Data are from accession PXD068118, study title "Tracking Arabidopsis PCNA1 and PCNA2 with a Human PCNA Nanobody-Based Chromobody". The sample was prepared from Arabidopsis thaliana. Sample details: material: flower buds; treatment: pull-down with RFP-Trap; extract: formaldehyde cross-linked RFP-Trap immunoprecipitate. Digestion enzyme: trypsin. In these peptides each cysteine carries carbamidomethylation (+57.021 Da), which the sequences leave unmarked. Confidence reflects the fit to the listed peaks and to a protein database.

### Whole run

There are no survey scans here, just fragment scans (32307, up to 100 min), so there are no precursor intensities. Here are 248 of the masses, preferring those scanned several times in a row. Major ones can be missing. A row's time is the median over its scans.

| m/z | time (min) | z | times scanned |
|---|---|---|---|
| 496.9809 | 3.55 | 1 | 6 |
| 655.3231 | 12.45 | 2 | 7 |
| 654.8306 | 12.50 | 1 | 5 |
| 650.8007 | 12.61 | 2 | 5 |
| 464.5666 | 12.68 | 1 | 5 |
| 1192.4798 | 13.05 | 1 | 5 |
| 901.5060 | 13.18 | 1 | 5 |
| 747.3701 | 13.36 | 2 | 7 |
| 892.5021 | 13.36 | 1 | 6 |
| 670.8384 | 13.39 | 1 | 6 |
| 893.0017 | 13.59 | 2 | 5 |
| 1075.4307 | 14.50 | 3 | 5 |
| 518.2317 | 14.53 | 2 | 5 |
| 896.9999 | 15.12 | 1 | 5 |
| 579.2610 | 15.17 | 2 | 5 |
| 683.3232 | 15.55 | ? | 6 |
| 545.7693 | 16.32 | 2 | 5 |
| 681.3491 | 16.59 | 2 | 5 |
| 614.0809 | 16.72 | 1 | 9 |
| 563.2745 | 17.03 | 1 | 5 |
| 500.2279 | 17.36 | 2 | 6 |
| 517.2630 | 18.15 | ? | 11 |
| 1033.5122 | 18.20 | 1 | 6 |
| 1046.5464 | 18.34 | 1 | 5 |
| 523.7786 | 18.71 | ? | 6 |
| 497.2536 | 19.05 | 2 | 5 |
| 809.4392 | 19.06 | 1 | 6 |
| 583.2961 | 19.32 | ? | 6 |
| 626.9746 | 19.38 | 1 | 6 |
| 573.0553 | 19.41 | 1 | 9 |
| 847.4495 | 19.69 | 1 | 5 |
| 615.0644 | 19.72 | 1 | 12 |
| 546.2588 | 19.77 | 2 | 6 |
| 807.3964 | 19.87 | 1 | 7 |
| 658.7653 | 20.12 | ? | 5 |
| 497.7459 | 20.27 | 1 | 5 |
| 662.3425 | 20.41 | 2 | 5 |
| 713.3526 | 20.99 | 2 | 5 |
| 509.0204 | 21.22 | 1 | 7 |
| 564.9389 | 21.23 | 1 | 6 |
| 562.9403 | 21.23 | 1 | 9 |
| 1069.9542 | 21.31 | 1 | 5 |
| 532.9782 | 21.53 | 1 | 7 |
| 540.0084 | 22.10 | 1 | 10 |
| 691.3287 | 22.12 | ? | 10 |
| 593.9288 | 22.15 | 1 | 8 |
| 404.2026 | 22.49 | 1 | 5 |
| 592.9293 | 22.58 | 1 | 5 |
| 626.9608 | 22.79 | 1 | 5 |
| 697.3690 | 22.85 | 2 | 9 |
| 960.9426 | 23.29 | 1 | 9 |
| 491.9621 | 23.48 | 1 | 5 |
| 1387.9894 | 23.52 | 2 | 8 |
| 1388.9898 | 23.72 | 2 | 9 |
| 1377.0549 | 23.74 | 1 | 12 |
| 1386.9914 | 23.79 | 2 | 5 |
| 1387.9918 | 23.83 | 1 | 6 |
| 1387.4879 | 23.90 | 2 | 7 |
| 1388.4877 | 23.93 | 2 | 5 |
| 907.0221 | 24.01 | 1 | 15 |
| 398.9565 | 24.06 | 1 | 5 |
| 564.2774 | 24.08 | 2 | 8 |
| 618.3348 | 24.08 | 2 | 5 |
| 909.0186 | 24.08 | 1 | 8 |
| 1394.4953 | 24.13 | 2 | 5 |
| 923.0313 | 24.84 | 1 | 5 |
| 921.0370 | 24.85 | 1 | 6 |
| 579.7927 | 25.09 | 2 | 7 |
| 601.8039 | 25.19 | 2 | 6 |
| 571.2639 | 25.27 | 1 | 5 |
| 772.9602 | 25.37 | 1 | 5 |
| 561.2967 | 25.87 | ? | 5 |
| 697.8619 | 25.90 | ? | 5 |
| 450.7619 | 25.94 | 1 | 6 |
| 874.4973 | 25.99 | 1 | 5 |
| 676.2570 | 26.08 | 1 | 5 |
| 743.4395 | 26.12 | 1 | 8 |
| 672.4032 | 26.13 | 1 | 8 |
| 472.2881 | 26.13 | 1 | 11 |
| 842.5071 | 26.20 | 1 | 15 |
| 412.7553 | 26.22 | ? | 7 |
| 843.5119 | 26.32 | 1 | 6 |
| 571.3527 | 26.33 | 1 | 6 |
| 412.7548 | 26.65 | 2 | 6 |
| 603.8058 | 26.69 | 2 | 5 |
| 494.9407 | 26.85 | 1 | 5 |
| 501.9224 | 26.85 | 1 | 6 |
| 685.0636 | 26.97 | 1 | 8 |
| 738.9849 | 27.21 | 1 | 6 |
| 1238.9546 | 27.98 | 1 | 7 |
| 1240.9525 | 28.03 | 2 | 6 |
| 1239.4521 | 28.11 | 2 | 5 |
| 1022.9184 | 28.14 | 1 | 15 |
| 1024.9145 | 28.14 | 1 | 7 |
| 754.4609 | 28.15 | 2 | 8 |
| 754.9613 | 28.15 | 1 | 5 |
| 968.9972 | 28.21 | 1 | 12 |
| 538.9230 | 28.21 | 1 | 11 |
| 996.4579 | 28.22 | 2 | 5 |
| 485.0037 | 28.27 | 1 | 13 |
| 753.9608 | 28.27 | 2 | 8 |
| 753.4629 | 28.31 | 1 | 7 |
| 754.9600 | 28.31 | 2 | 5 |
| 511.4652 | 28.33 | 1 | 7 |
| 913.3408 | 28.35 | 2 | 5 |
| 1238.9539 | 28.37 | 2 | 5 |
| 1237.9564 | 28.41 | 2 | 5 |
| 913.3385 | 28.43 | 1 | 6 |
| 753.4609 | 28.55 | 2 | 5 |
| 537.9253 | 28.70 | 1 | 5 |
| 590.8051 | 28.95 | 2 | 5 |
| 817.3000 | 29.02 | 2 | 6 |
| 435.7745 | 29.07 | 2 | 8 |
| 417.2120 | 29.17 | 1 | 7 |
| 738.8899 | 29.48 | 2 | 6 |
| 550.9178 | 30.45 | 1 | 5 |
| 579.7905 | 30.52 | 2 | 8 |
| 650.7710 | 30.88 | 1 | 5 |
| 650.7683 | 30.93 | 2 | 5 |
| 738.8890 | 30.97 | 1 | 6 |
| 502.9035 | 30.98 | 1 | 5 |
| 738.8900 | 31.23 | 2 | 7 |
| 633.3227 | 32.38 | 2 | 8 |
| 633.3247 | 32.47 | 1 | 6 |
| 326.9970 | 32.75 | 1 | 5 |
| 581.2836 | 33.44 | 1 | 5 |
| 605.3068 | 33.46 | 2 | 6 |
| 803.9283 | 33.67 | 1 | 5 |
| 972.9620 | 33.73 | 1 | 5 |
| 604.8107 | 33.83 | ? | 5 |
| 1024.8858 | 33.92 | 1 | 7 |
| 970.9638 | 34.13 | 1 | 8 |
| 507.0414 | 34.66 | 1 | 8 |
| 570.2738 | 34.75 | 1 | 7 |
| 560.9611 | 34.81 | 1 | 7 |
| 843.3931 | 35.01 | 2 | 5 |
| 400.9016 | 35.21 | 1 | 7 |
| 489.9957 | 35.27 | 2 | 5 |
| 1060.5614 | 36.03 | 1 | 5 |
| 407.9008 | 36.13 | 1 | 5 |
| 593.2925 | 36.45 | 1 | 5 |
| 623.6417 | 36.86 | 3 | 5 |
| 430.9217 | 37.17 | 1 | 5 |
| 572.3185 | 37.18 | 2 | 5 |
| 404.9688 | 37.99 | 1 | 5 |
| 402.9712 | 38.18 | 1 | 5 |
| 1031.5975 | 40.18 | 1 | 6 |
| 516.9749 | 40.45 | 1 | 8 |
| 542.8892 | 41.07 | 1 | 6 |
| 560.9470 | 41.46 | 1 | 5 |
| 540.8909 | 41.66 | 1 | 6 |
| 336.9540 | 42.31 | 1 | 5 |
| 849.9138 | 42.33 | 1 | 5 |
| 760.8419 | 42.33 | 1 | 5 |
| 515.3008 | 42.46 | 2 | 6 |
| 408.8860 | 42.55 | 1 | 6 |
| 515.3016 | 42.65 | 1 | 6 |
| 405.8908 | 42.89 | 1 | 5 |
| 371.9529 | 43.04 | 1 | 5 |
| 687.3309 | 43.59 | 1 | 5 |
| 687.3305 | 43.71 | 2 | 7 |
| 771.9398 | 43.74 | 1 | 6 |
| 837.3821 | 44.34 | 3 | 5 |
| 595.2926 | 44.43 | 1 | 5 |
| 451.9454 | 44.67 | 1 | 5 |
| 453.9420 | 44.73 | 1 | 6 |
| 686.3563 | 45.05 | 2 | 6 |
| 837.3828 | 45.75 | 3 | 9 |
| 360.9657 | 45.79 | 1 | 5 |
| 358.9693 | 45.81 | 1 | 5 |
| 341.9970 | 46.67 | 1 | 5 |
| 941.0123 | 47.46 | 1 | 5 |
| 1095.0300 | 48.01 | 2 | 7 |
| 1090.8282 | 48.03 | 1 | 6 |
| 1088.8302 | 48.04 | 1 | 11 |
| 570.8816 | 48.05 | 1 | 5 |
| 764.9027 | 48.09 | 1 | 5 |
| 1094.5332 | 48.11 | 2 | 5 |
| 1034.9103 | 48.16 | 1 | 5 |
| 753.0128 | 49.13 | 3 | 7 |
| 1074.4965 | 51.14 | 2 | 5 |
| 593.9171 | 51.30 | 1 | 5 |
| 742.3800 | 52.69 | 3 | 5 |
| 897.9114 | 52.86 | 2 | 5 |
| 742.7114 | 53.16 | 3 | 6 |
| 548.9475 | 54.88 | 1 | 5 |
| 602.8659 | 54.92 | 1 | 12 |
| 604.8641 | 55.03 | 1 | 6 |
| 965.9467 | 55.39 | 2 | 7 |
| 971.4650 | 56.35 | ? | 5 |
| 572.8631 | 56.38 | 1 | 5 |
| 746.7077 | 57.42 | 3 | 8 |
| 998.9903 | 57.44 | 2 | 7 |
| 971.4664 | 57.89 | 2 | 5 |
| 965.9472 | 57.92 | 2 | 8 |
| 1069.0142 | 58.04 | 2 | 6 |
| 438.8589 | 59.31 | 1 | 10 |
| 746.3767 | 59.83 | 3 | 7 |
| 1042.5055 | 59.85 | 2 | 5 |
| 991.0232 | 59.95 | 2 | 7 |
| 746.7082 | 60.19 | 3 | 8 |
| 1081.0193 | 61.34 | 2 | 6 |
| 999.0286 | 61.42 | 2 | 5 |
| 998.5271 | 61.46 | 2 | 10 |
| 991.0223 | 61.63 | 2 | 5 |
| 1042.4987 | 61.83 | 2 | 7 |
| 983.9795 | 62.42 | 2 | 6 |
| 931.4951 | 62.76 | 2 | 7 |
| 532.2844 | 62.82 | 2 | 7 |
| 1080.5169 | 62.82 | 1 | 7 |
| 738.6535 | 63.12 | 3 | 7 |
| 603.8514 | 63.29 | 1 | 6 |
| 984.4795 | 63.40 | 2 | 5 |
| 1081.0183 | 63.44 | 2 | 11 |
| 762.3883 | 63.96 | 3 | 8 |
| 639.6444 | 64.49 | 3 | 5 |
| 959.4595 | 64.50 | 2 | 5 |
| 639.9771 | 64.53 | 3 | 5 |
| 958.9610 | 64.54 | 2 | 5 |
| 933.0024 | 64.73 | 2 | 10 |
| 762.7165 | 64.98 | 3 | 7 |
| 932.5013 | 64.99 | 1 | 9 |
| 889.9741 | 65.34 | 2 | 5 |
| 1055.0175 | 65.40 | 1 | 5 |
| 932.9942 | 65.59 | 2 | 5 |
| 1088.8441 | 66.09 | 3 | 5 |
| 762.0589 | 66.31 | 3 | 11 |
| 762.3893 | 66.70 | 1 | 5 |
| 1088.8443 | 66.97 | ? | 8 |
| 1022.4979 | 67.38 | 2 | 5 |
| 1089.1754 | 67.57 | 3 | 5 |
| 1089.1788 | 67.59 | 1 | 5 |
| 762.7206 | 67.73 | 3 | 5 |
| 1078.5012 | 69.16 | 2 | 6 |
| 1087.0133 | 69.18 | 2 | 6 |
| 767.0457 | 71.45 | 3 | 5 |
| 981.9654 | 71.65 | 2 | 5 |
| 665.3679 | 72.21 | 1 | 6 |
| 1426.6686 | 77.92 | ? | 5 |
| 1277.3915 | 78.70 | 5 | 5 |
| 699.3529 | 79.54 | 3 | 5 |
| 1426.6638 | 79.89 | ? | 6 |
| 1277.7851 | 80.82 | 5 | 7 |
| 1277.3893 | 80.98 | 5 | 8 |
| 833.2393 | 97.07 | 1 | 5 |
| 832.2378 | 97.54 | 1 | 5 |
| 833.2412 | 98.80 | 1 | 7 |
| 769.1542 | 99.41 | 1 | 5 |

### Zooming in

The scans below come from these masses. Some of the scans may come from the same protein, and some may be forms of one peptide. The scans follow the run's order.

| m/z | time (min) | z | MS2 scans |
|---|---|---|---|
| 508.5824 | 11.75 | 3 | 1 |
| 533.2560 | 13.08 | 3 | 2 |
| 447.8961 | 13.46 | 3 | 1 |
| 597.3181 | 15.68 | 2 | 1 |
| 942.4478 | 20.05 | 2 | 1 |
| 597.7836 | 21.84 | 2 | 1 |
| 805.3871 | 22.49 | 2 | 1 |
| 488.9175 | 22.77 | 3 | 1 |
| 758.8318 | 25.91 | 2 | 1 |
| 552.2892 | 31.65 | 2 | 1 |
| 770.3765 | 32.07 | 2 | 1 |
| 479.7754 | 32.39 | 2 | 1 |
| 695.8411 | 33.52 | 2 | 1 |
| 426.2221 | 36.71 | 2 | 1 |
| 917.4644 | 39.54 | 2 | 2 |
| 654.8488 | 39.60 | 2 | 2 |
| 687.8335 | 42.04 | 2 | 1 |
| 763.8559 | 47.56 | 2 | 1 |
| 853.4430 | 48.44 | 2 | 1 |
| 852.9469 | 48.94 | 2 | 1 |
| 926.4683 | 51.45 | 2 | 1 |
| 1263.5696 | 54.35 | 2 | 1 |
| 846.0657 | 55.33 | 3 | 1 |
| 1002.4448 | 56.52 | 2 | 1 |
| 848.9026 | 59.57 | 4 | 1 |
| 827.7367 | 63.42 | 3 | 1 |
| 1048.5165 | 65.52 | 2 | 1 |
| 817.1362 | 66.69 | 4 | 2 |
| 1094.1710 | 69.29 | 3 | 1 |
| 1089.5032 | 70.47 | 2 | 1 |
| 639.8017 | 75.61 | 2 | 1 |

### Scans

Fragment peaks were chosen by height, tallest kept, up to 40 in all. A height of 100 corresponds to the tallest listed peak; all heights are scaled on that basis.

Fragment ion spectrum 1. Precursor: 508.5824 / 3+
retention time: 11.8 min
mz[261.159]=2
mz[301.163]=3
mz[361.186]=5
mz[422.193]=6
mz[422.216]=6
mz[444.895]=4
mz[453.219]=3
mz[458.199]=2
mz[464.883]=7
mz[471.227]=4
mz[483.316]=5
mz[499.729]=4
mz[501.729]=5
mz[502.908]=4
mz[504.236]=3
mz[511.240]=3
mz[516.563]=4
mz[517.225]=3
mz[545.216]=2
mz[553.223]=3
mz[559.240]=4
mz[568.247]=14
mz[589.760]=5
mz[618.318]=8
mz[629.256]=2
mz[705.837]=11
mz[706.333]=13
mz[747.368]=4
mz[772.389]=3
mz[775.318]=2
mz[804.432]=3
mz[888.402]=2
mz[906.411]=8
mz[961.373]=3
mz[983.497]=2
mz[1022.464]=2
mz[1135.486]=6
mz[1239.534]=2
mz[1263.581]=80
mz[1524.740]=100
Peak annotations: b2 (261.159) | y3 (361.186) | y8^2 (453.219) | y9-H2O^2 (501.729) | precursor-NH3^3 (502.908) | y10-H2O^2 (559.240) | y10^2 (568.247) | y5 (618.318) | y12^2 (705.837) | y12^2 13C (706.333) | y6 (747.368) | b8-H2O (888.402) | b8 (906.411) | y10 (1135.486) | y11 (1263.581)
Best candidate: IFKDDASEEKGER - 99%
Protein: T-complex protein 1 subunit beta (CCT2, Q940P8)

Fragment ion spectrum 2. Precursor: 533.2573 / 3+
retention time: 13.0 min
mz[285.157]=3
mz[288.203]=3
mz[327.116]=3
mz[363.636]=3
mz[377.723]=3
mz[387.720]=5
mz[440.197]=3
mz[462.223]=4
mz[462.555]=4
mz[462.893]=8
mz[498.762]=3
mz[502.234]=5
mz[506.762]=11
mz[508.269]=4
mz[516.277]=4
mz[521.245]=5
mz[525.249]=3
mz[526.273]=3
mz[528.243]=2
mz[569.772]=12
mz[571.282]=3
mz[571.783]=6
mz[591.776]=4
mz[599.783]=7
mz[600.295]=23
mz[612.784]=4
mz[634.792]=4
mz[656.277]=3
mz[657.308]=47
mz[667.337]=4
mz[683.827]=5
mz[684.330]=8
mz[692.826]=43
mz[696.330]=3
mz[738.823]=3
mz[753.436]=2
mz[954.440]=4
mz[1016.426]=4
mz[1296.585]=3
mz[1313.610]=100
Peak annotations: b4 (285.157) | y13^3 (462.223) | y13^3 13C (462.555) | y9^2 (506.762) | y10^2 (571.282) | y12^2 (657.308) | y13-H2O^2 (683.827) | y13-H2O^2 13C (684.330) | y13^2 (692.826) | y6 (753.436) | y12-NH3 (1296.585) | y12 (1313.610)
Best candidate: GGVAN[Deamidated]GESGDVERPPR - 80%
Protein: RGG repeats nuclear RNA binding protein C (RGGC, Q9LVT8), if the peptide is right

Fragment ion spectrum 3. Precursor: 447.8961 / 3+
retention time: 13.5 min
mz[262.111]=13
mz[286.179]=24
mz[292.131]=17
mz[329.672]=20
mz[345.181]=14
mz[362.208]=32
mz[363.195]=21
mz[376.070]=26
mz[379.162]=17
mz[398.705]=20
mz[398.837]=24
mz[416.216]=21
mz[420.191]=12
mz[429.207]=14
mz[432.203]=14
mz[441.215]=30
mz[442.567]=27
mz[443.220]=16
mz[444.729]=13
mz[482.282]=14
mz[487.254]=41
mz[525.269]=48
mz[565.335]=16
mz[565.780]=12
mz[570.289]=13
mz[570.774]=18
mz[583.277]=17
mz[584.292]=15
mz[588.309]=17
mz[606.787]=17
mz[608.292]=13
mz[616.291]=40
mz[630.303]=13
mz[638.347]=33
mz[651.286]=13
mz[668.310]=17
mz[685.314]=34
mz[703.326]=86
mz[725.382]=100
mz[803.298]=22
Peak annotations: none made
Best candidate: unassigned

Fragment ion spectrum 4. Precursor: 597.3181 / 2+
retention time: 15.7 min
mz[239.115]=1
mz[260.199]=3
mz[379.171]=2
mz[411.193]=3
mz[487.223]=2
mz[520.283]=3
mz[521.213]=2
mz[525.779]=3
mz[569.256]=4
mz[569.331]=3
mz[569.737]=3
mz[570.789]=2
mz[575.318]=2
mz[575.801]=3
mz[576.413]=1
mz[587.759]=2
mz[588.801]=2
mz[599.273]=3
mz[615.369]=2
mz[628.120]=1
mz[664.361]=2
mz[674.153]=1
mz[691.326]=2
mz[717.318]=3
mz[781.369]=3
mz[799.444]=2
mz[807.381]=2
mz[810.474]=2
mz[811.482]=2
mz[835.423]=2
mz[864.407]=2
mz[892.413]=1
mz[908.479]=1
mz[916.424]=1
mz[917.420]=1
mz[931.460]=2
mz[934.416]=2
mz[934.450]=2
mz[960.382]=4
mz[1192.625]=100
Peak annotations: y2 (260.199) | y9^2 (520.283) | b5 (521.213) | precursor-NH3^2 (588.801) | y7 (810.474) | y8-NH3 (908.479) | b9-H2O (916.424) | b9-NH3 (917.420) | b9 (934.450)
Best candidate: GPNDHTIAQIK - 55%
Protein: T-complex protein 1 subunit zeta 1 (CCT6A, Q9M888) (or a close relative), if the peptide is right

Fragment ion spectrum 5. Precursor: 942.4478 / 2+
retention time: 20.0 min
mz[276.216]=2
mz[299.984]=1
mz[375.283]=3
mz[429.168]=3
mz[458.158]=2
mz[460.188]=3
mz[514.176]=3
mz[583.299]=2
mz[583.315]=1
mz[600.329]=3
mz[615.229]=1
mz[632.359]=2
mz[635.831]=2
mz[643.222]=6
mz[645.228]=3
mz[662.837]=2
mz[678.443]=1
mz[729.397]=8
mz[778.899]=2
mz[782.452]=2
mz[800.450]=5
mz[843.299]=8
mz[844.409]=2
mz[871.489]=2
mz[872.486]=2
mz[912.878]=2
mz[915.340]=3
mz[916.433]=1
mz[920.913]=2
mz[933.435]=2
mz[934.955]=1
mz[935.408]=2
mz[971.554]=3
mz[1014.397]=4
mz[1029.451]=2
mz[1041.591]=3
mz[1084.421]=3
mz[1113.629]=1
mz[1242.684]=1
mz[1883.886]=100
Peak annotations: b5 (514.176) | a6 (615.229) | y5 (632.359) | b6 (643.222) | y15^2 (778.899) | y7 (800.450) | b8 (843.299) | y8 (871.489) | y8 13C (872.486) | precursor-H2O^2 (933.435) | y10 (1041.591) | precursor (1883.886)
Best candidate: [Delta:H(2)C(2)]-DGEEGEEAAVAAPEEVKK - 40%
Protein: Small ribosomal subunit protein eS8z (RPS8A, Q93VG5), if the peptide is right

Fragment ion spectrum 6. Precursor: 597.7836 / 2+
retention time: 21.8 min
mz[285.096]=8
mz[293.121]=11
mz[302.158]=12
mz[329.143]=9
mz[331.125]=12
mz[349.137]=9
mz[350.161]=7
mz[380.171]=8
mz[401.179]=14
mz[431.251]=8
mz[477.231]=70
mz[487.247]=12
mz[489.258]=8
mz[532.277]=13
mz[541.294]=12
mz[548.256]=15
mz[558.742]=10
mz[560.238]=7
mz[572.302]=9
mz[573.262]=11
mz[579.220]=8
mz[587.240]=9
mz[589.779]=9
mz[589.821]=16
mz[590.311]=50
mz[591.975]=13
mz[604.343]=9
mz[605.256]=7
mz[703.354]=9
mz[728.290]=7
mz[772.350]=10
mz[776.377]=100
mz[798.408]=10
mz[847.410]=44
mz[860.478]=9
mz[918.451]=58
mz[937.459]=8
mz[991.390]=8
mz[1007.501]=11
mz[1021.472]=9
Peak annotations: int. AAN[Deamidated]A (329.143) | int. TGDG (331.125) | b4-H2O (401.179) | y5 (477.231) | y6-H2O (572.302) | b6-H2O (587.240) | y6 (590.311) | b6 (605.256) | y8 (776.377) | y9 (847.410) | y10 (918.451)
Best candidate: EFAAN[Deamidated]AITGDGK - 85%
Protein: Subtilisin-like protease SBT1.4 (SBT1.4, Q9LVJ1)

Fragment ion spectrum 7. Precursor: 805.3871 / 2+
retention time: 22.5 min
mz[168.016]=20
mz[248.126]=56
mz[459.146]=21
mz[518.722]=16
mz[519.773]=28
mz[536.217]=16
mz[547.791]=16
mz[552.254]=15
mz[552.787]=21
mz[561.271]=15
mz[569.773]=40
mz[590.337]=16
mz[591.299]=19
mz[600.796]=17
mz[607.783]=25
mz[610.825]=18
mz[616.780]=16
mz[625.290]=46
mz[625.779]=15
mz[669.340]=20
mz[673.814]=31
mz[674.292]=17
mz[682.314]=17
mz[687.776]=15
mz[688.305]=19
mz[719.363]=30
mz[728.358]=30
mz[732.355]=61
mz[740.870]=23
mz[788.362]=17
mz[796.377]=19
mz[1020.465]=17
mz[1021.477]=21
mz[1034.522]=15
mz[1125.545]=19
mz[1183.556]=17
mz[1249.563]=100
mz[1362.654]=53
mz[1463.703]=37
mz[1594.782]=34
Peak annotations: y2 (248.126) | b9-H2O^2 (552.254) | b10-NH3^2 (616.780) | b10^2 (625.290) | y6 (719.363) | b6 (728.358) | b12^2 (732.355) | precursor-H2O^2 (796.377) | b8 (1020.465) | b8 13C (1021.477) | b10 (1249.563) | b11 (1362.654) | b12 (1463.703)
Best candidate: KDIENQYETQITQ - 99%
Protein: Keratin, type I cytoskeletal 9 (KRT9, P35527, Homo sapiens) (or a close relative), a common contaminant

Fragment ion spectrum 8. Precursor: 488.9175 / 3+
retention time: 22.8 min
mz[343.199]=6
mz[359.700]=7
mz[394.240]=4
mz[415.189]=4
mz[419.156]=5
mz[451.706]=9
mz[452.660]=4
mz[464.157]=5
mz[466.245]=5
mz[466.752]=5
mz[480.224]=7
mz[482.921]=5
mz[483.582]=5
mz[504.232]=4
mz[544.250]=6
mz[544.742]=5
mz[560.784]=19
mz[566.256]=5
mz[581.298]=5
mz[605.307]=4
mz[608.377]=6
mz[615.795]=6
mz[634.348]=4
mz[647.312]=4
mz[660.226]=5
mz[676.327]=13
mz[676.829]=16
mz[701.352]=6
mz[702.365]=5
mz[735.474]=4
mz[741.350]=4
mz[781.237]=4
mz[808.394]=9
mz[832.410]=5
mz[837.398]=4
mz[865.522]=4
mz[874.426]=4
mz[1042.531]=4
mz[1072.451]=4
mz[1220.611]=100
Peak annotations: y8^2 (466.245) | precursor-H2O^3 (482.921) | y12^2 (676.327) | y12^2 13C (676.829) | y7 (832.410) | y11 (1220.611)
Best candidate: IMTSTVDIKDDAR - 90%
Protein: Uncharacterized protein At2g34160 (At2g34160, O22969)

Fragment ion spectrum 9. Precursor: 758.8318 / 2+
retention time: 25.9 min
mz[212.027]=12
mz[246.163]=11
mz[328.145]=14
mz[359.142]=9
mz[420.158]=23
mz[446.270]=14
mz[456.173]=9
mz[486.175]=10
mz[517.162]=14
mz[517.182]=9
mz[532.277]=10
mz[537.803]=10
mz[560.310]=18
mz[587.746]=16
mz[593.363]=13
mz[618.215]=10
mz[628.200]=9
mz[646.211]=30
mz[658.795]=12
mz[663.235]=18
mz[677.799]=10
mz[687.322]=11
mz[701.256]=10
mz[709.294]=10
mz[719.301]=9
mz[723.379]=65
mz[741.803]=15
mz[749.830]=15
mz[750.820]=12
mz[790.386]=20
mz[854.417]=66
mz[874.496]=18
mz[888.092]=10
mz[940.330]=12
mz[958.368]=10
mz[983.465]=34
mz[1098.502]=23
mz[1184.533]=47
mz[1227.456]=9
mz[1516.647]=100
Peak annotations: b5 (420.158) | y4 (446.270) | b6-NH3 (517.162) | y5 (560.310) | b7-NH3 (646.211) | b7 (663.235) | y12-H2O^2 (677.799) | y6 (723.379) | precursor-H2O^2 (749.830) | y7 (854.417) | b9-NH3 (940.330) | y8 (983.465) | y10 (1184.533) | precursor (1516.647)
Best candidate: SGGMSNEMYNTVAR - 99%
Protein: ATP-citrate synthase beta chain protein 2 (ACLB-2, Q9FGX1)

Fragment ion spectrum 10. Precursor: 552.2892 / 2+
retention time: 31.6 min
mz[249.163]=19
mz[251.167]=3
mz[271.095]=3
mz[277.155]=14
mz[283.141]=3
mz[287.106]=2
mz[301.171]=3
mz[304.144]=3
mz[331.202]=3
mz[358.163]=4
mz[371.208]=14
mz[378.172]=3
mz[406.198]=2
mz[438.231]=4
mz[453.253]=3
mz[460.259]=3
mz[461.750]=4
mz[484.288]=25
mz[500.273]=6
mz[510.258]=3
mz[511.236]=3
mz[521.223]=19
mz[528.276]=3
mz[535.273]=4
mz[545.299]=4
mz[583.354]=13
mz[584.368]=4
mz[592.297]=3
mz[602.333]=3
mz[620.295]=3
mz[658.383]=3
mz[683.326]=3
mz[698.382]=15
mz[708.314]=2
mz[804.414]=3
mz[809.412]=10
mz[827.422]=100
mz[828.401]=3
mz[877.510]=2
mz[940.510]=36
Peak annotations: a2 (249.163) | b2 (277.155) | y2-NH3 (283.141) | int. LED (358.163) | y3 (371.208) | b3 (406.198) | y8-H2O^2 (461.750) | y4 (484.288) | b4 (521.223) | y5 (583.354) | a5 (592.297) | b5 (620.295) | y6 (698.382) | b7 (804.414) | y7-H2O (809.412) | y7 (827.422) | y8 (940.510)
Best candidate: YLEDVIAH[Oxidation]K - 65%
Protein: Large ribosomal subunit protein uL22z (RPL17A, Q93VI3) (or a close relative), if the peptide is right

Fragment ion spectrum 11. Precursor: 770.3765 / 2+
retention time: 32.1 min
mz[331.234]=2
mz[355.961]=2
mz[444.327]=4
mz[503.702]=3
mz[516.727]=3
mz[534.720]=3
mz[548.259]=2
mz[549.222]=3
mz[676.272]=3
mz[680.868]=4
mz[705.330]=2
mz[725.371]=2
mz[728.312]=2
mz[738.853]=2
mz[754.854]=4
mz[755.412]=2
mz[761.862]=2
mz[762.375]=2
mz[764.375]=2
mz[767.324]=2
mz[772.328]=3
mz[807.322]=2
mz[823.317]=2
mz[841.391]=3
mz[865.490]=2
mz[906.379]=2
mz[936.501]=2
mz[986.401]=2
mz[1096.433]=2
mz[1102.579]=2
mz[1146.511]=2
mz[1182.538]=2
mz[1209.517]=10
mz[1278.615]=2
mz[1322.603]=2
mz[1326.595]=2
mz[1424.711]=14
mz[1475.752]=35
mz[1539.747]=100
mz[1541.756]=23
Peak annotations: y3 (331.234) | b5 (676.272) | precursor-NH3^2 (761.862) | b8 (1096.433) | b9 (1209.517) | b10 (1322.603) | y11 (1424.711) | precursor (1539.747)
Best candidate: DM[Oxidation]RQEYEQLIAK - 65%
Protein: Keratin, type I cytoskeletal 9 (KRT9, P35527, Homo sapiens) (or a close relative), a common contaminant, if the peptide is right

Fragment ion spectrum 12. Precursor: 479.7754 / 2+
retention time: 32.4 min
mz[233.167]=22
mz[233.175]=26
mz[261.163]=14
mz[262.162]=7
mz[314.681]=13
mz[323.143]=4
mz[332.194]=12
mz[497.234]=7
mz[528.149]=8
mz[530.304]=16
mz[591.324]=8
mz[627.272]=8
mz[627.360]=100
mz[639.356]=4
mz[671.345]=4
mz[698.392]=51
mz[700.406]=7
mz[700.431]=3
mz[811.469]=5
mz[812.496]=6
Peak annotations: a2 (233.167) | b2 (261.163) | b3 (332.194) | y4 (530.304) | y5 (627.360) | b6-NH3 (639.356) | y6 (698.392) | y7 (811.469)
Best candidate: FLAPLNQR - 99%
Protein: DEAD-box ATP-dependent RNA helicase 39 (RH39, Q56X76)

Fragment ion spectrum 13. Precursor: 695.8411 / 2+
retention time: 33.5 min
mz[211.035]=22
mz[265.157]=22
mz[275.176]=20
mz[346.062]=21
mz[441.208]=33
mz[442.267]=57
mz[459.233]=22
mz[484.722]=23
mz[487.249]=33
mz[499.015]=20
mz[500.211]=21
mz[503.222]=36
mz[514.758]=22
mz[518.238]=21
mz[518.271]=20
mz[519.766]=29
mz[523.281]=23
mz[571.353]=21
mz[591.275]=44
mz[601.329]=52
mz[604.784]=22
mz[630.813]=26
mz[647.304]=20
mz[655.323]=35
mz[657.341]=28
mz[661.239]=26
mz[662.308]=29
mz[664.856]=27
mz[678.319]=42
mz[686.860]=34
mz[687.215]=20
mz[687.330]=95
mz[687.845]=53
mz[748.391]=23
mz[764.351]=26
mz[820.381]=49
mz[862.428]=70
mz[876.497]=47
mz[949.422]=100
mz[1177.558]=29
Peak annotations: b4 (442.267) | y4 (487.249) | precursor-NH3^2 (687.330) | y7 (820.381) | y8 (949.422)
Best candidate: LTNIEGFEPN[Deamidated]QK - 45%; alternatively LTNIEGFEPNQ[Deamidated]K - 10%
Protein: Large ribosomal subunit protein uL3c (RPL3A, Q9SKX4), if the peptide is right

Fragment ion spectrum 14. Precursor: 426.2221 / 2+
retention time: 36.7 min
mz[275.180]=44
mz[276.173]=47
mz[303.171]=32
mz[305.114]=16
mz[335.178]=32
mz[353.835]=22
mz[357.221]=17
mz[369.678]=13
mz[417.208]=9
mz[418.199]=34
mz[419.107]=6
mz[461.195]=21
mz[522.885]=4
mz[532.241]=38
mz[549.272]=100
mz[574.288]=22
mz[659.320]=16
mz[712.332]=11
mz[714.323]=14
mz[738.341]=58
Peak annotations: b2 (303.171) | y3 (335.178) | b3 (418.199) | y5-NH3 (532.241) | y5 (549.272) | b5 (574.288) | y6 (712.332)
Best candidate: [Delta:H(2)C(2)]-IYDVGMK - 70%
Protein: Large ribosomal subunit protein uL16z (RPL10A, Q93VT9) (or a close relative), if the peptide is right

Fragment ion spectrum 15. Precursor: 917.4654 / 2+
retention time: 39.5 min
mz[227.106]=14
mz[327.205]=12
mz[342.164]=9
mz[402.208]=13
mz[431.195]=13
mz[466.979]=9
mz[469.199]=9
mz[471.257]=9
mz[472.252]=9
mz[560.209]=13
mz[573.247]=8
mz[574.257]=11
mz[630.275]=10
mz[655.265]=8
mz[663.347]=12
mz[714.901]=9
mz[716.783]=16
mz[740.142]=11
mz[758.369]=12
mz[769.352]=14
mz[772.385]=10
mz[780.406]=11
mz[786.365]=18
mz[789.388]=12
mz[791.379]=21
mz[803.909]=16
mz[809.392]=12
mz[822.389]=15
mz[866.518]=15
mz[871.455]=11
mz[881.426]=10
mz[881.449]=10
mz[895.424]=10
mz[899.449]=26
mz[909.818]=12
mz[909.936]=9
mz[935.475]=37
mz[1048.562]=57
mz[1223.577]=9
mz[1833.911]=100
Peak annotations: int. GGVI (327.205) | b6 (573.247) | b7 (630.275) | a9 (758.369) | b9 (786.365) | y8 (822.389) | a10 (871.455) | b10-H2O (881.426) | b10 (899.449) | y9 (935.475) | y10 (1048.562) | precursor (1833.911)
Best candidate: LDATGN[Deamidated]GGVIIDSGTSVTR - 80%
Protein: Eukaryotic aspartyl protease family protein (F15G16.210, Q9M356), if the peptide is right

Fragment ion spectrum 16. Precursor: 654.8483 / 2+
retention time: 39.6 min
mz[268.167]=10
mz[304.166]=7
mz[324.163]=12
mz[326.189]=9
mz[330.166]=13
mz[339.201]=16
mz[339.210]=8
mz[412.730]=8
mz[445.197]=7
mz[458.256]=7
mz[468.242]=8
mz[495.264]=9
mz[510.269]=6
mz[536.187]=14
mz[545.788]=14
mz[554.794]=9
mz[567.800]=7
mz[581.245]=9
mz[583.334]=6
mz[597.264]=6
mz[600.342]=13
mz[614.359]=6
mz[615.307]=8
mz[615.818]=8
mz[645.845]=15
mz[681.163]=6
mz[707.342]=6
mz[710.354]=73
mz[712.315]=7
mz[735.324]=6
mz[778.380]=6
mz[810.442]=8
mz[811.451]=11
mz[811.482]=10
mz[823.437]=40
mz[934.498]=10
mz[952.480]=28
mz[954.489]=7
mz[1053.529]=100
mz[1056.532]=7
Peak annotations: int. VTE (330.166) | b4-H2O (339.201) | b5-H2O (468.242) | y5 (597.264) | precursor-H2O^2 (645.845) | y6 (710.354) | y7 (823.437) | y8 (952.480) | y9 (1053.529)
Best candidate: GVVTEIIHDP[Oxidation]GR - 55%; alternatively GVVTEIIH[Oxidation]DPGR - 15%
Protein: Large ribosomal subunit protein uL2z (RPL8A, P46286) (or a close relative), if the peptide is right

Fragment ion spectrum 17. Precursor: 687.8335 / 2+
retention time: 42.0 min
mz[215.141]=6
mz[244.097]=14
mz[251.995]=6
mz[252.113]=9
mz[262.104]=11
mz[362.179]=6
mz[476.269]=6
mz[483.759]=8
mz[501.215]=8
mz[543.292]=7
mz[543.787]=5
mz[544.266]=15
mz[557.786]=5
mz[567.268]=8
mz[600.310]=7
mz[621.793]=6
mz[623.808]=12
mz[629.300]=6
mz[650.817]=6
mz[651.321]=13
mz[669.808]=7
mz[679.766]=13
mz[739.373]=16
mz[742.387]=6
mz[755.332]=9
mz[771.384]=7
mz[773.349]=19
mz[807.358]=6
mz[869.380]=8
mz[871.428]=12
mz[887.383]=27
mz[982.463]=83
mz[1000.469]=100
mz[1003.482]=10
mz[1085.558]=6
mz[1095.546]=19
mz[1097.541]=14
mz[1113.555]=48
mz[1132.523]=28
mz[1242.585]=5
Peak annotations: a2 (215.141) | y3-H2O (244.097) | y3 (262.104) | b10^2 (621.793) | y7 (739.373) | b6-H2O (755.332) | b6 (773.349) | b7-H2O (869.380) | b7 (887.383) | b8-H2O (982.463) | b8 (1000.469) | y9 (1003.482) | a9 (1085.558) | b9-H2O (1095.546) | b9 (1113.555) | y10 (1132.523) | b10 (1242.585)
Best candidate: EIETYHNLLEGG - 99%
Protein: Keratin, type I cytoskeletal 9 (KRT9, P35527, Homo sapiens) (or a close relative), a common contaminant

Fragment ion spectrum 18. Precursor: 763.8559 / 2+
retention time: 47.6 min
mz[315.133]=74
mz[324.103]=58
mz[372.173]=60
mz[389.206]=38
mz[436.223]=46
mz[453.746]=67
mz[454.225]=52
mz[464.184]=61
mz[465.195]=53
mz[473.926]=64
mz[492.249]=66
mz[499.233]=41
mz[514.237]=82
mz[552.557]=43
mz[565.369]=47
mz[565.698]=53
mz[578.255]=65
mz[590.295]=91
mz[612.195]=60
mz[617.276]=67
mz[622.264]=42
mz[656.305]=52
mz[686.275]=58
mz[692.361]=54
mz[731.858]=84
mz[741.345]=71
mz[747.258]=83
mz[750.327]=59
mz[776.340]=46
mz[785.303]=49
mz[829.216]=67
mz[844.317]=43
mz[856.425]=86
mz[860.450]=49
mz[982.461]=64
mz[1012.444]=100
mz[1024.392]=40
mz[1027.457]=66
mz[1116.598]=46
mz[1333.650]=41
Peak annotations: b2 (324.103) | y3-NH3 (372.173) | y3 (389.206) | b5 (622.264) | precursor-CH4SO^2 (731.858) | b6 (750.327)
Best candidate: YCGQLQM[Oxidation]IQEQI - 45%
Protein: Keratin, type I cytoskeletal 9 (KRT9, P35527, Homo sapiens) (or a close relative), a common contaminant, if the peptide is right

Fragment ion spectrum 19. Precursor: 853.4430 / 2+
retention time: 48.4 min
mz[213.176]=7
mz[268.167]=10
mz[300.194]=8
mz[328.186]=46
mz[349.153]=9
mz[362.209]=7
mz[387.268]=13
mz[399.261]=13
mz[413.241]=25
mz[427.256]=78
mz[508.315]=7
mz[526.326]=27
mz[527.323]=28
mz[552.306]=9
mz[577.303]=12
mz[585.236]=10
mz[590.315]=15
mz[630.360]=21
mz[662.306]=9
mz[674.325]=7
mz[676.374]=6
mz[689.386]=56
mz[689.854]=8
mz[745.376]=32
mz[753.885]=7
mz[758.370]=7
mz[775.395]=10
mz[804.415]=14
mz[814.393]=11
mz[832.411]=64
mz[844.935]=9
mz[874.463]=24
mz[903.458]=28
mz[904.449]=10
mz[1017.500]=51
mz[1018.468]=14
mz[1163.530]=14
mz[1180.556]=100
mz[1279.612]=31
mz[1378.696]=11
Peak annotations: a3 (300.194) | b3 (328.186) | int. YNA (349.153) | int. VVY (362.209) | y3 (387.268) | a4 (399.261) | b4 (427.256) | b5-H2O (508.315) | b5 (526.326) | y5 (630.360) | b6 (689.386) | y12^2 (689.854) | y6 (745.376) | y7-H2O (814.393) | y7 (832.411) | precursor-NH3^2 (844.935) | b8 (874.463) | y8 (903.458) | y9 (1017.500) | y10-NH3 (1163.530) | y10 (1180.556) | y11 (1279.612) | y12 (1378.696)
Best candidate: VLDVVYNASN[Deamidated]NELVR - 95%
Protein: Small ribosomal subunit protein eS8z (RPS8A, Q93VG5)

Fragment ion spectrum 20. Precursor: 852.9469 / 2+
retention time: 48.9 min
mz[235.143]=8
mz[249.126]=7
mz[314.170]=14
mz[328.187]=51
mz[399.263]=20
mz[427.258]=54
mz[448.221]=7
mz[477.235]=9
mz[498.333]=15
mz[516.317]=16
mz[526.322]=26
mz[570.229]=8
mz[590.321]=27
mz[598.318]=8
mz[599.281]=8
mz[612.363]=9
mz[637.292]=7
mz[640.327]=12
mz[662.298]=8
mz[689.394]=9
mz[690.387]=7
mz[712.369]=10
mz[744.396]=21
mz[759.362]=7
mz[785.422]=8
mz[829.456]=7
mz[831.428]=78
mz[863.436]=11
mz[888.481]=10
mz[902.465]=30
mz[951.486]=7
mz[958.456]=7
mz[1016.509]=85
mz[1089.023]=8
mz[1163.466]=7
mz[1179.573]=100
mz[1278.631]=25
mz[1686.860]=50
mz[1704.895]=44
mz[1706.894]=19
Compared with scan 19, this peptide measures about 0.99 Da lighter. Recurring here: that scan's b3, b4, b5 and b6. Moved by the same mass: that scan's y6 to 744.396, y7 to 831.428, y8 to 902.465, y9 to 1016.509, y10 to 1179.573.
Peak annotations: int. DVV (314.170) | b3 (328.187) | b4 (427.258) | int. VYNA (448.221) | int. DVVY (477.235) | y4 (516.317) | b5 (526.322) | b6 (689.394) | y6 (744.396) | b7-H2O (785.422) | y7 (831.428) | y8 (902.465) | y9 (1016.509) | y10 (1179.573) | y11 (1278.631) | precursor (1704.895)
Best candidate: VLDVVYNASNNELVR - 99%
Protein: Small ribosomal subunit protein eS8z (RPS8A, Q93VG5)

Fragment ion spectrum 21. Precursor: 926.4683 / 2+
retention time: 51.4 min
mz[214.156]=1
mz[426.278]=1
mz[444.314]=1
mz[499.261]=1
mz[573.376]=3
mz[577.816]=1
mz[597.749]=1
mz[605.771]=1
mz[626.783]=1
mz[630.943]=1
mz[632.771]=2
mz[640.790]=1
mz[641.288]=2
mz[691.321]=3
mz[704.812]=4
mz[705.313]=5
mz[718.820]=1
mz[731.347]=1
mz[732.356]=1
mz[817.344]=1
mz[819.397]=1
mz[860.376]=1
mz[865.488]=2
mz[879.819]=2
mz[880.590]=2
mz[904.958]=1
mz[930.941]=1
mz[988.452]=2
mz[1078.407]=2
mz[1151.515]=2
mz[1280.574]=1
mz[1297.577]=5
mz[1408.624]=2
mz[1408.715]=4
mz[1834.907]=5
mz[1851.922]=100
Peak annotations: y4 (444.314) | b10^2 (640.790) | b10^2 13C (641.288) | b11^2 (704.812) | b11^2 13C (705.313) | b6 (731.347) | y13^2 (819.397) | b8 (988.452) | b9 (1151.515) | b10 (1280.574) | b11 (1408.624) | y11 (1408.715) | precursor (1851.922)
Best candidate: TLNDMRQEYEQLIAK - 90%
Protein: Keratin, type I cytoskeletal 9 (KRT9, P35527, Homo sapiens) (or a close relative), a common contaminant

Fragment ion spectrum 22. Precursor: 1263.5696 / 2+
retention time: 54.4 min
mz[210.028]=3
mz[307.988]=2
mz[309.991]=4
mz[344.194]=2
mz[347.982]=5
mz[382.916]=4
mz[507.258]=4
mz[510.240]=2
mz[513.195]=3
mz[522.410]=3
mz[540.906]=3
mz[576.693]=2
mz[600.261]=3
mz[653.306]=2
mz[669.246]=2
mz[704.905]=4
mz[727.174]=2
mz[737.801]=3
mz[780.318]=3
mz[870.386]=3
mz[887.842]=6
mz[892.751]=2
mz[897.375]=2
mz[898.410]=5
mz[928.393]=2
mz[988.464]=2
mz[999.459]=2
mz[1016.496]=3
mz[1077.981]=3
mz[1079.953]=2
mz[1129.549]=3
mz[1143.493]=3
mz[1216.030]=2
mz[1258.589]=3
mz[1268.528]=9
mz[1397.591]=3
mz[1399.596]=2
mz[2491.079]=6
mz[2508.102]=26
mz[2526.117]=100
Peak annotations: y20^2 (1077.981) | b9 (1129.549) | b10 (1258.589) | y13 (1268.528) | y14 (1397.591) | precursor (2526.117)
Best candidate: EIETYH[Oxidation]NLLEGGQEDFESSGAGK - 35%
Protein: Keratin, type I cytoskeletal 9 (KRT9, P35527, Homo sapiens) (or a close relative), a common contaminant, if the peptide is right

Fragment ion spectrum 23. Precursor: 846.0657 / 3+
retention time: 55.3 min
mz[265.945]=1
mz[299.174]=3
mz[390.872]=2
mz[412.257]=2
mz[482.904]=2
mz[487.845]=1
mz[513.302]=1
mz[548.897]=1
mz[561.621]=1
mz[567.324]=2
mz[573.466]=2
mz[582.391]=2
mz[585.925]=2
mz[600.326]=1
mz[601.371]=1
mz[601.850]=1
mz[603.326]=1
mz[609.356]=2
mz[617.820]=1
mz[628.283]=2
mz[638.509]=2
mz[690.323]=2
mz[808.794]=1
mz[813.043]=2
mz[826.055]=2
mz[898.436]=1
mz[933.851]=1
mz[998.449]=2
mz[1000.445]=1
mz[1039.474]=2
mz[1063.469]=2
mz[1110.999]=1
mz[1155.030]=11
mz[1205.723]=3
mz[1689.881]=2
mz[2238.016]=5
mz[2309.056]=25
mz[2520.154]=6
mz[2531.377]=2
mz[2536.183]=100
Peak annotations: b3 (299.174) | b4 (412.257) | y20^3 (813.043) | y16^2 (998.449) | y18-NH3^2 (1110.999) | y19^2 (1155.030) | y18 (2238.016) | y19 (2309.056) | precursor (2536.183)
Best candidate: VQALEEANN[Deamidated]DLENKIQDWYDK - 15%; alternatively VQALEEANNDLEN[Deamidated]KIQDWYDK - 15%; alternatively VQALEEAN[Deamidated]NDLENKIQDWYDK - 15%; alternatively VQALEEANNDLENKIQ[Deamidated]DWYDK - 10%
Protein: Keratin, type I cytoskeletal 9 (KRT9, P35527, Homo sapiens) (or a close relative), a common contaminant, if the peptide is right

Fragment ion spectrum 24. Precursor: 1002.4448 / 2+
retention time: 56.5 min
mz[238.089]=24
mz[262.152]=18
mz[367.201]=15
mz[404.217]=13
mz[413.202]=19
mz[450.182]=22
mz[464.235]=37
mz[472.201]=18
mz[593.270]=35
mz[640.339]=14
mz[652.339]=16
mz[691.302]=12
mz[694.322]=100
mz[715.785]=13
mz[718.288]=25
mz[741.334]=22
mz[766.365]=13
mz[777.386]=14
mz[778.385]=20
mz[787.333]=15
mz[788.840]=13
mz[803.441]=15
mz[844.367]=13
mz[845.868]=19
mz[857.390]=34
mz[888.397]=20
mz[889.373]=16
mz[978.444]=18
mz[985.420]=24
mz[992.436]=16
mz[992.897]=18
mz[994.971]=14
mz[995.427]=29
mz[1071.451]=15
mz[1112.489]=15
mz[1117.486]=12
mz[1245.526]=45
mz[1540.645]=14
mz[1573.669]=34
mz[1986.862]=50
Peak annotations: y2 (262.152) | b4-H2O (413.202) | y4 (464.235) | y5 (593.270) | y6 (694.322) | b8-H2O (741.334) | y14^2 (787.333) | y7 (857.390) | b9 (888.397) | y10 (1245.526) | b14 (1540.645) | y14 (1573.669)
Best candidate: DTTLN[Deamidated]GGVEQMYTEMASR - 85%
Protein: Large ribosomal subunit protein eL20x (RPL18AC, Q9LUD4)

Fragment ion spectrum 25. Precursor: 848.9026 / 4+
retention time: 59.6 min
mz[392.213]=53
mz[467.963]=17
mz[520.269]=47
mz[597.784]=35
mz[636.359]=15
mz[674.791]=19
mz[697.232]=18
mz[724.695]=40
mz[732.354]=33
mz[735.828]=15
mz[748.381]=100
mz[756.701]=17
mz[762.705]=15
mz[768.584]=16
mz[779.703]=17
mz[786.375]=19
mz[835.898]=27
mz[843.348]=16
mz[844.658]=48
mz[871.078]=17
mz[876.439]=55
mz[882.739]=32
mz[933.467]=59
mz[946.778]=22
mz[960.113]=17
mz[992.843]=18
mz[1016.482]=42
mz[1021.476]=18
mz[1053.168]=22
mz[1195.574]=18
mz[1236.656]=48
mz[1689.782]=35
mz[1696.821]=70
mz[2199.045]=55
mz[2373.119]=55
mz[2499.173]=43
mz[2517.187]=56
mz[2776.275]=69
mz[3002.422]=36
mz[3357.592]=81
Peak annotations: y4 (392.213) | y5 (520.269) | y12^2 (597.784) | b12^2 (732.354) | y7 (748.381) | b19^3 (762.705) | y16-H2O^2 (835.898) | precursor-NH3^4 (844.658) | y8 (876.439) | y9 (933.467) | b18 (2199.045) | b20 (2373.119) | b22-H2O (2499.173) | b22 (2517.187) | y25-NH3 (2776.275)
Best candidate: KDIENQYETQITQIEHEVSSSGQEVQSSAK - 90%
Protein: Keratin, type I cytoskeletal 9 (KRT9, P35527, Homo sapiens) (or a close relative), a common contaminant

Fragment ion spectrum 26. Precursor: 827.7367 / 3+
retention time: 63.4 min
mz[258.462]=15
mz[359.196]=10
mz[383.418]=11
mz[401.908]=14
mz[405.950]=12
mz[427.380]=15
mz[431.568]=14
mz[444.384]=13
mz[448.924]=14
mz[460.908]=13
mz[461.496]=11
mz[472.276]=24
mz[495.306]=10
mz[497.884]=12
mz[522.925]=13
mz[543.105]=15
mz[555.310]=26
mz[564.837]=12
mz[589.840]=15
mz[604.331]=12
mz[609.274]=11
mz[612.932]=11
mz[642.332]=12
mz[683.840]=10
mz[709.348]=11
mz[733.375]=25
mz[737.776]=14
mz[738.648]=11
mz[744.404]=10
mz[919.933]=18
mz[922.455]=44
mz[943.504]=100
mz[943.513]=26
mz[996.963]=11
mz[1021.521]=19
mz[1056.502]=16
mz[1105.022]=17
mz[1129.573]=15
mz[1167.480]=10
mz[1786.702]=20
Peak annotations: y4-NH3 (359.196) | b5 (472.276) | b6-H2O (555.310) | y6 (604.331) | y7 (733.375) | b9 (922.455) | y9 (943.513) | b10 (1021.521) | y21^2 (1105.022) | y11 (1129.573)
Best candidate: SALVTTAYDVENSGEPIEDLATGK via the M+1 peak - 55%; alternatively SALVTTAYDVEN[Deamidated]SGEPIEDLATGK - 30%
Protein: Subtilisin-like protease SBT1.4 (SBT1.4, Q9LVJ1)

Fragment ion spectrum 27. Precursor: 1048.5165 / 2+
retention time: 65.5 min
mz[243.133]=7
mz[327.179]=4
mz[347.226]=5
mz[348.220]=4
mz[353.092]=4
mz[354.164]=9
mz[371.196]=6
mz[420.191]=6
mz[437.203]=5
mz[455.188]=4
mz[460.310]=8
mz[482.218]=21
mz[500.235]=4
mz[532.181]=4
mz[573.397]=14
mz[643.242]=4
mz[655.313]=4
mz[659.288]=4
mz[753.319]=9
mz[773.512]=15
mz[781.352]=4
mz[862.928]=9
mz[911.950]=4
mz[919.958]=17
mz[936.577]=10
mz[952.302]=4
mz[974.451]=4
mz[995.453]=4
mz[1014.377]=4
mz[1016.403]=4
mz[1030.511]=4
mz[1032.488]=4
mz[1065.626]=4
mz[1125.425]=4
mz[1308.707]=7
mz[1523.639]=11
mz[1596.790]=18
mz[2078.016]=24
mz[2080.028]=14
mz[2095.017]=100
Peak annotations: y3 (347.226) | b3-NH3 (354.164) | b3 (371.196) | y4 (460.310) | b4-H2O (482.218) | b4 (500.235) | int. CQN[Deamidated]Q (532.181) | y5 (573.397) | b5-NH3 (643.242) | y7 (773.512) | y15^2 (919.958) | y8 (936.577) | b8-NH3 (1014.377) | y9 (1065.626) | y11 (1308.707) | b12 (1523.639) | y13 (1596.790)
Best candidate: QEIECQN[Deamidated]QEYSLLLSIK - 50%; alternatively QEIECQNQ[Deamidated]EYSLLLSIK - 45%
Protein: Keratin, type I cytoskeletal 9 (KRT9, P35527, Homo sapiens) (or a close relative), a common contaminant

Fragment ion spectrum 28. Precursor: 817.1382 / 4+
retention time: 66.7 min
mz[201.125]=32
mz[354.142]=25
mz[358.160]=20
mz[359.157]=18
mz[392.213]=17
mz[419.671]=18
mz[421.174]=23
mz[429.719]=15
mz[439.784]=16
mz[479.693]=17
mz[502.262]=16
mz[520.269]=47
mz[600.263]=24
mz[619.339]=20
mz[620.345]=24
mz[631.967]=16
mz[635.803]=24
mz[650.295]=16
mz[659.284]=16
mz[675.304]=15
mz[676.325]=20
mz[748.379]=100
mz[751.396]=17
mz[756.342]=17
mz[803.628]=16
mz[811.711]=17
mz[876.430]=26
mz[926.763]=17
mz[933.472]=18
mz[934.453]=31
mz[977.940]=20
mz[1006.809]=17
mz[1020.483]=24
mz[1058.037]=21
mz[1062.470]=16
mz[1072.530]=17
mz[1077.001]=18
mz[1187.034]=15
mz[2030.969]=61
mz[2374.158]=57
Peak annotations: a2 (201.125) | b3 (358.160) | int. ETQ (359.157) | y4 (392.213) | int. QYE (421.174) | y8-H2O^2 (429.719) | y5-H2O (502.262) | y5 (520.269) | b5 (600.263) | y6 (619.339) | y6 13C (620.345) | y7 (748.379) | y8 (876.430) | y9 (933.472) | b16-NH3^2 (977.940) | y10 (1020.483) | y20^2 (1072.530) | y19 (2030.969)
Best candidate: DIENQYETQITQIEHEVSSSGQEVQSSAK via the M+1 peak - 90%
Protein: Keratin, type I cytoskeletal 9 (KRT9, P35527, Homo sapiens) (or a close relative), a common contaminant

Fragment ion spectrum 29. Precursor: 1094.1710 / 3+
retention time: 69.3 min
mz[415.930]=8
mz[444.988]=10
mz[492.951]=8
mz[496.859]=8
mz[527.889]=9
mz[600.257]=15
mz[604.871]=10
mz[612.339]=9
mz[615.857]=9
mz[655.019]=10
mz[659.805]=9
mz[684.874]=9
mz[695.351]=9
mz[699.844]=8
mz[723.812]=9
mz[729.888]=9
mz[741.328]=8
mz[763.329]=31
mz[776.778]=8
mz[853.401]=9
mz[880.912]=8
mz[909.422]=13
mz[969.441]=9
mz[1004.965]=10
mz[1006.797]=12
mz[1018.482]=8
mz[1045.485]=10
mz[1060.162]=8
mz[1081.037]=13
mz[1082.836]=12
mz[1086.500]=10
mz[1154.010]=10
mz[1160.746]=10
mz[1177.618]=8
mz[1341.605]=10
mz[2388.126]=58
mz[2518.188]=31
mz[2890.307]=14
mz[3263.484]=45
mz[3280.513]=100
Peak annotations: none made
Best candidate: no peptide assigned

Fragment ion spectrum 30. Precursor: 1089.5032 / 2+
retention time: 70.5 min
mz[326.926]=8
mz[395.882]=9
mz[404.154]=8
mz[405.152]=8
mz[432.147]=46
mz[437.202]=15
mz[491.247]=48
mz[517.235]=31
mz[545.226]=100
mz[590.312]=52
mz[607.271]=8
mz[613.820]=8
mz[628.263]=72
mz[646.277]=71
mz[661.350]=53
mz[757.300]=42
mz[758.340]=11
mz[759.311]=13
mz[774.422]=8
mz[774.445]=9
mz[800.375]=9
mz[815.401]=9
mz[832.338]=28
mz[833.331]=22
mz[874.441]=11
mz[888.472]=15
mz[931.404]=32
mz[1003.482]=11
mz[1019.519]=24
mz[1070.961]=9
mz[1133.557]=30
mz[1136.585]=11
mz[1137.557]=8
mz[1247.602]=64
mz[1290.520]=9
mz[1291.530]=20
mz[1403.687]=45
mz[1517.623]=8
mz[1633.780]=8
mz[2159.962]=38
Peak annotations: a3 (404.154) | b3 (432.147) | y4 (491.247) | a4 (517.235) | b4 (545.226) | y5 (590.312) | b5-H2O (628.263) | b5 (646.277) | y6 (661.350) | b6-H2O (757.300) | y7 (774.445) | b7 (832.338) | y8 (888.472) | b8 (931.404) | y9 (1019.519) | y10 (1133.557) | y11 (1247.602) | b11 (1290.520) | y13 (1403.687) | y15 (1633.780)
Best candidate: [Acetyl]-MEEITEGVNNMNLAVDTQK - 99%
Protein: Alba DNA/RNA-binding protein (IRP5, Q9LP53)

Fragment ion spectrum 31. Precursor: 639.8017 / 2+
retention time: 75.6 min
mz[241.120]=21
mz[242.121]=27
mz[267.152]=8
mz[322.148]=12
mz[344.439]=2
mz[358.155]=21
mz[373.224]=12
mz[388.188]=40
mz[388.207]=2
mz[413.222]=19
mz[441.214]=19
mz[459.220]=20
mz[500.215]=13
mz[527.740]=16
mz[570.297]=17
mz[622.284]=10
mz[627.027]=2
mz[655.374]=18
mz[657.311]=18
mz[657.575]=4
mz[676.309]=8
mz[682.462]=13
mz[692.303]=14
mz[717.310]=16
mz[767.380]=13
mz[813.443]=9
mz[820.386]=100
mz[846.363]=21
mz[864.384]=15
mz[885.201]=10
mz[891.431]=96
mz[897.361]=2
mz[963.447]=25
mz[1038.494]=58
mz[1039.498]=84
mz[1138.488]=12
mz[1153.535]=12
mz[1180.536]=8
Peak annotations: b2 (241.120) | b3 (388.188) | b4-H2O (441.214) | b4 (459.220) | y4 (570.297) | b5 (622.284) | y6 (820.386) | y7 (891.431) | y8 (1038.494) | y9 (1153.535)
Best candidate: [Delta:H(2)C(2)]-VDFAYSFFEK - 85%
Protein: Large ribosomal subunit protein uL3z (ARP1, P17094)

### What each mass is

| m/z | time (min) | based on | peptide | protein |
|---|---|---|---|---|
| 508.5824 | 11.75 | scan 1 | IFKDDASEEKGER | CCT2 |
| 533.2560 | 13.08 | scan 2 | GGVAN[Deamidated]GESGDVERPPR (uncertain) | RGGC, if the peptide is right |
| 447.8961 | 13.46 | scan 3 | no label | - |
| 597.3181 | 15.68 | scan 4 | GPNDHTIAQIK (uncertain) | CCT6A (or a close relative), if the peptide is right |
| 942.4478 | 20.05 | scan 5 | [Delta:H(2)C(2)]-DGEEGEEAAVAAPEEVKK (only a guess) | RPS8A, if the peptide is right |
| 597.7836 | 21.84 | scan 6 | EFAAN[Deamidated]AITGDGK | SBT1.4 |
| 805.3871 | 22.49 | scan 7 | KDIENQYETQITQ | KRT9 of Homo sapiens (or a close relative), a contaminant |
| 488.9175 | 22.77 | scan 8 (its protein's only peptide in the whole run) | IMTSTVDIKDDAR | At2g34160 (rests on one peptide) |
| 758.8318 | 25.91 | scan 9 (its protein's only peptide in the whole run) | SGGMSNEMYNTVAR | ACLB-2 (rests on one peptide) |
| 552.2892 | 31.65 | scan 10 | YLEDVIAH[Oxidation]K (uncertain) | RPL17A (or a close relative), if the peptide is right |
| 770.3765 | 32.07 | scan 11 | DM[Oxidation]RQEYEQLIAK (uncertain) | KRT9 of Homo sapiens (or a close relative), a contaminant, if the peptide is right |
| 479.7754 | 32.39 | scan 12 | FLAPLNQR | RH39 |
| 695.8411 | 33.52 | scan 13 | LTNIEGFEPN[Deamidated]QK (only a guess) | RPL3A, if the peptide is right |
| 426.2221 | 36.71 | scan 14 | [Delta:H(2)C(2)]-IYDVGMK (uncertain) | RPL10A (or a close relative), if the peptide is right |
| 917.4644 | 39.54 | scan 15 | LDATGN[Deamidated]GGVIIDSGTSVTR (uncertain) | F15G16.210, if the peptide is right |
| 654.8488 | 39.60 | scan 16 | GVVTEIIHDP[Oxidation]GR (uncertain) | RPL8A (or a close relative), if the peptide is right |
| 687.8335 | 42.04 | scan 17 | EIETYHNLLEGG | KRT9 of Homo sapiens (or a close relative), a contaminant |
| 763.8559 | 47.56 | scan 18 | YCGQLQM[Oxidation]IQEQI (only a guess) | KRT9 of Homo sapiens (or a close relative), a contaminant, if the peptide is right |
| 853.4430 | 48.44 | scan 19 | VLDVVYNASN[Deamidated]NELVR | RPS8A |
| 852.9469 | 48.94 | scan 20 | VLDVVYNASNNELVR | RPS8A |
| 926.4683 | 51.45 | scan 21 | TLNDMRQEYEQLIAK | KRT9 of Homo sapiens (or a close relative), a contaminant |
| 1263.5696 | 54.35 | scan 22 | EIETYH[Oxidation]NLLEGGQEDFESSGAGK (only a guess) | KRT9 of Homo sapiens (or a close relative), a contaminant, if the peptide is right |
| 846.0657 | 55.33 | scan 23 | VQALEEANN[Deamidated]DLENKIQDWYDK (only a guess) | KRT9 of Homo sapiens (or a close relative), a contaminant, if the peptide is right |
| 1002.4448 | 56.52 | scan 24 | DTTLN[Deamidated]GGVEQMYTEMASR | RPL18AC |
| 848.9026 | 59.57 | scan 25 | KDIENQYETQITQIEHEVSSSGQEVQSSAK | KRT9 of Homo sapiens (or a close relative), a contaminant |
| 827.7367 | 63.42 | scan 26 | SALVTTAYDVENSGEPIEDLATGK via the M+1 peak (uncertain) | SBT1.4 |
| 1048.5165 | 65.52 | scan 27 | QEIECQN[Deamidated]QEYSLLLSIK (site uncertain) | KRT9 of Homo sapiens (or a close relative), a contaminant |
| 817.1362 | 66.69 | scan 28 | DIENQYETQITQIEHEVSSSGQEVQSSAK via the M+1 peak | KRT9 of Homo sapiens (or a close relative), a contaminant |
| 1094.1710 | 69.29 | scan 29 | no label | - |
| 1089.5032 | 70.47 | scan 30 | [Acetyl]-MEEITEGVNNMNLAVDTQK | IRP5 |
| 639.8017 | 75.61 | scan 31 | [Delta:H(2)C(2)]-VDFAYSFFEK | ARP1 |

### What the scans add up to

- Scans 6 and 26: 2 peptides of Subtilisin-like protease SBT1.4 (SBT1.4, Q9LVJ1). These scans cover residues 347-358 and 573-596 of its 777 residues.
- Scans 7, 17, 21, 25, 27 and 28: 6 peptides of Keratin, type I cytoskeletal 9 (KRT9, P35527, Homo sapiens), a common contaminant. These scans cover residues 322-336, 339-368, 428-444 and 450-461 of its 623 residues. Scans 11, 18, 22 and 23 may belong here too.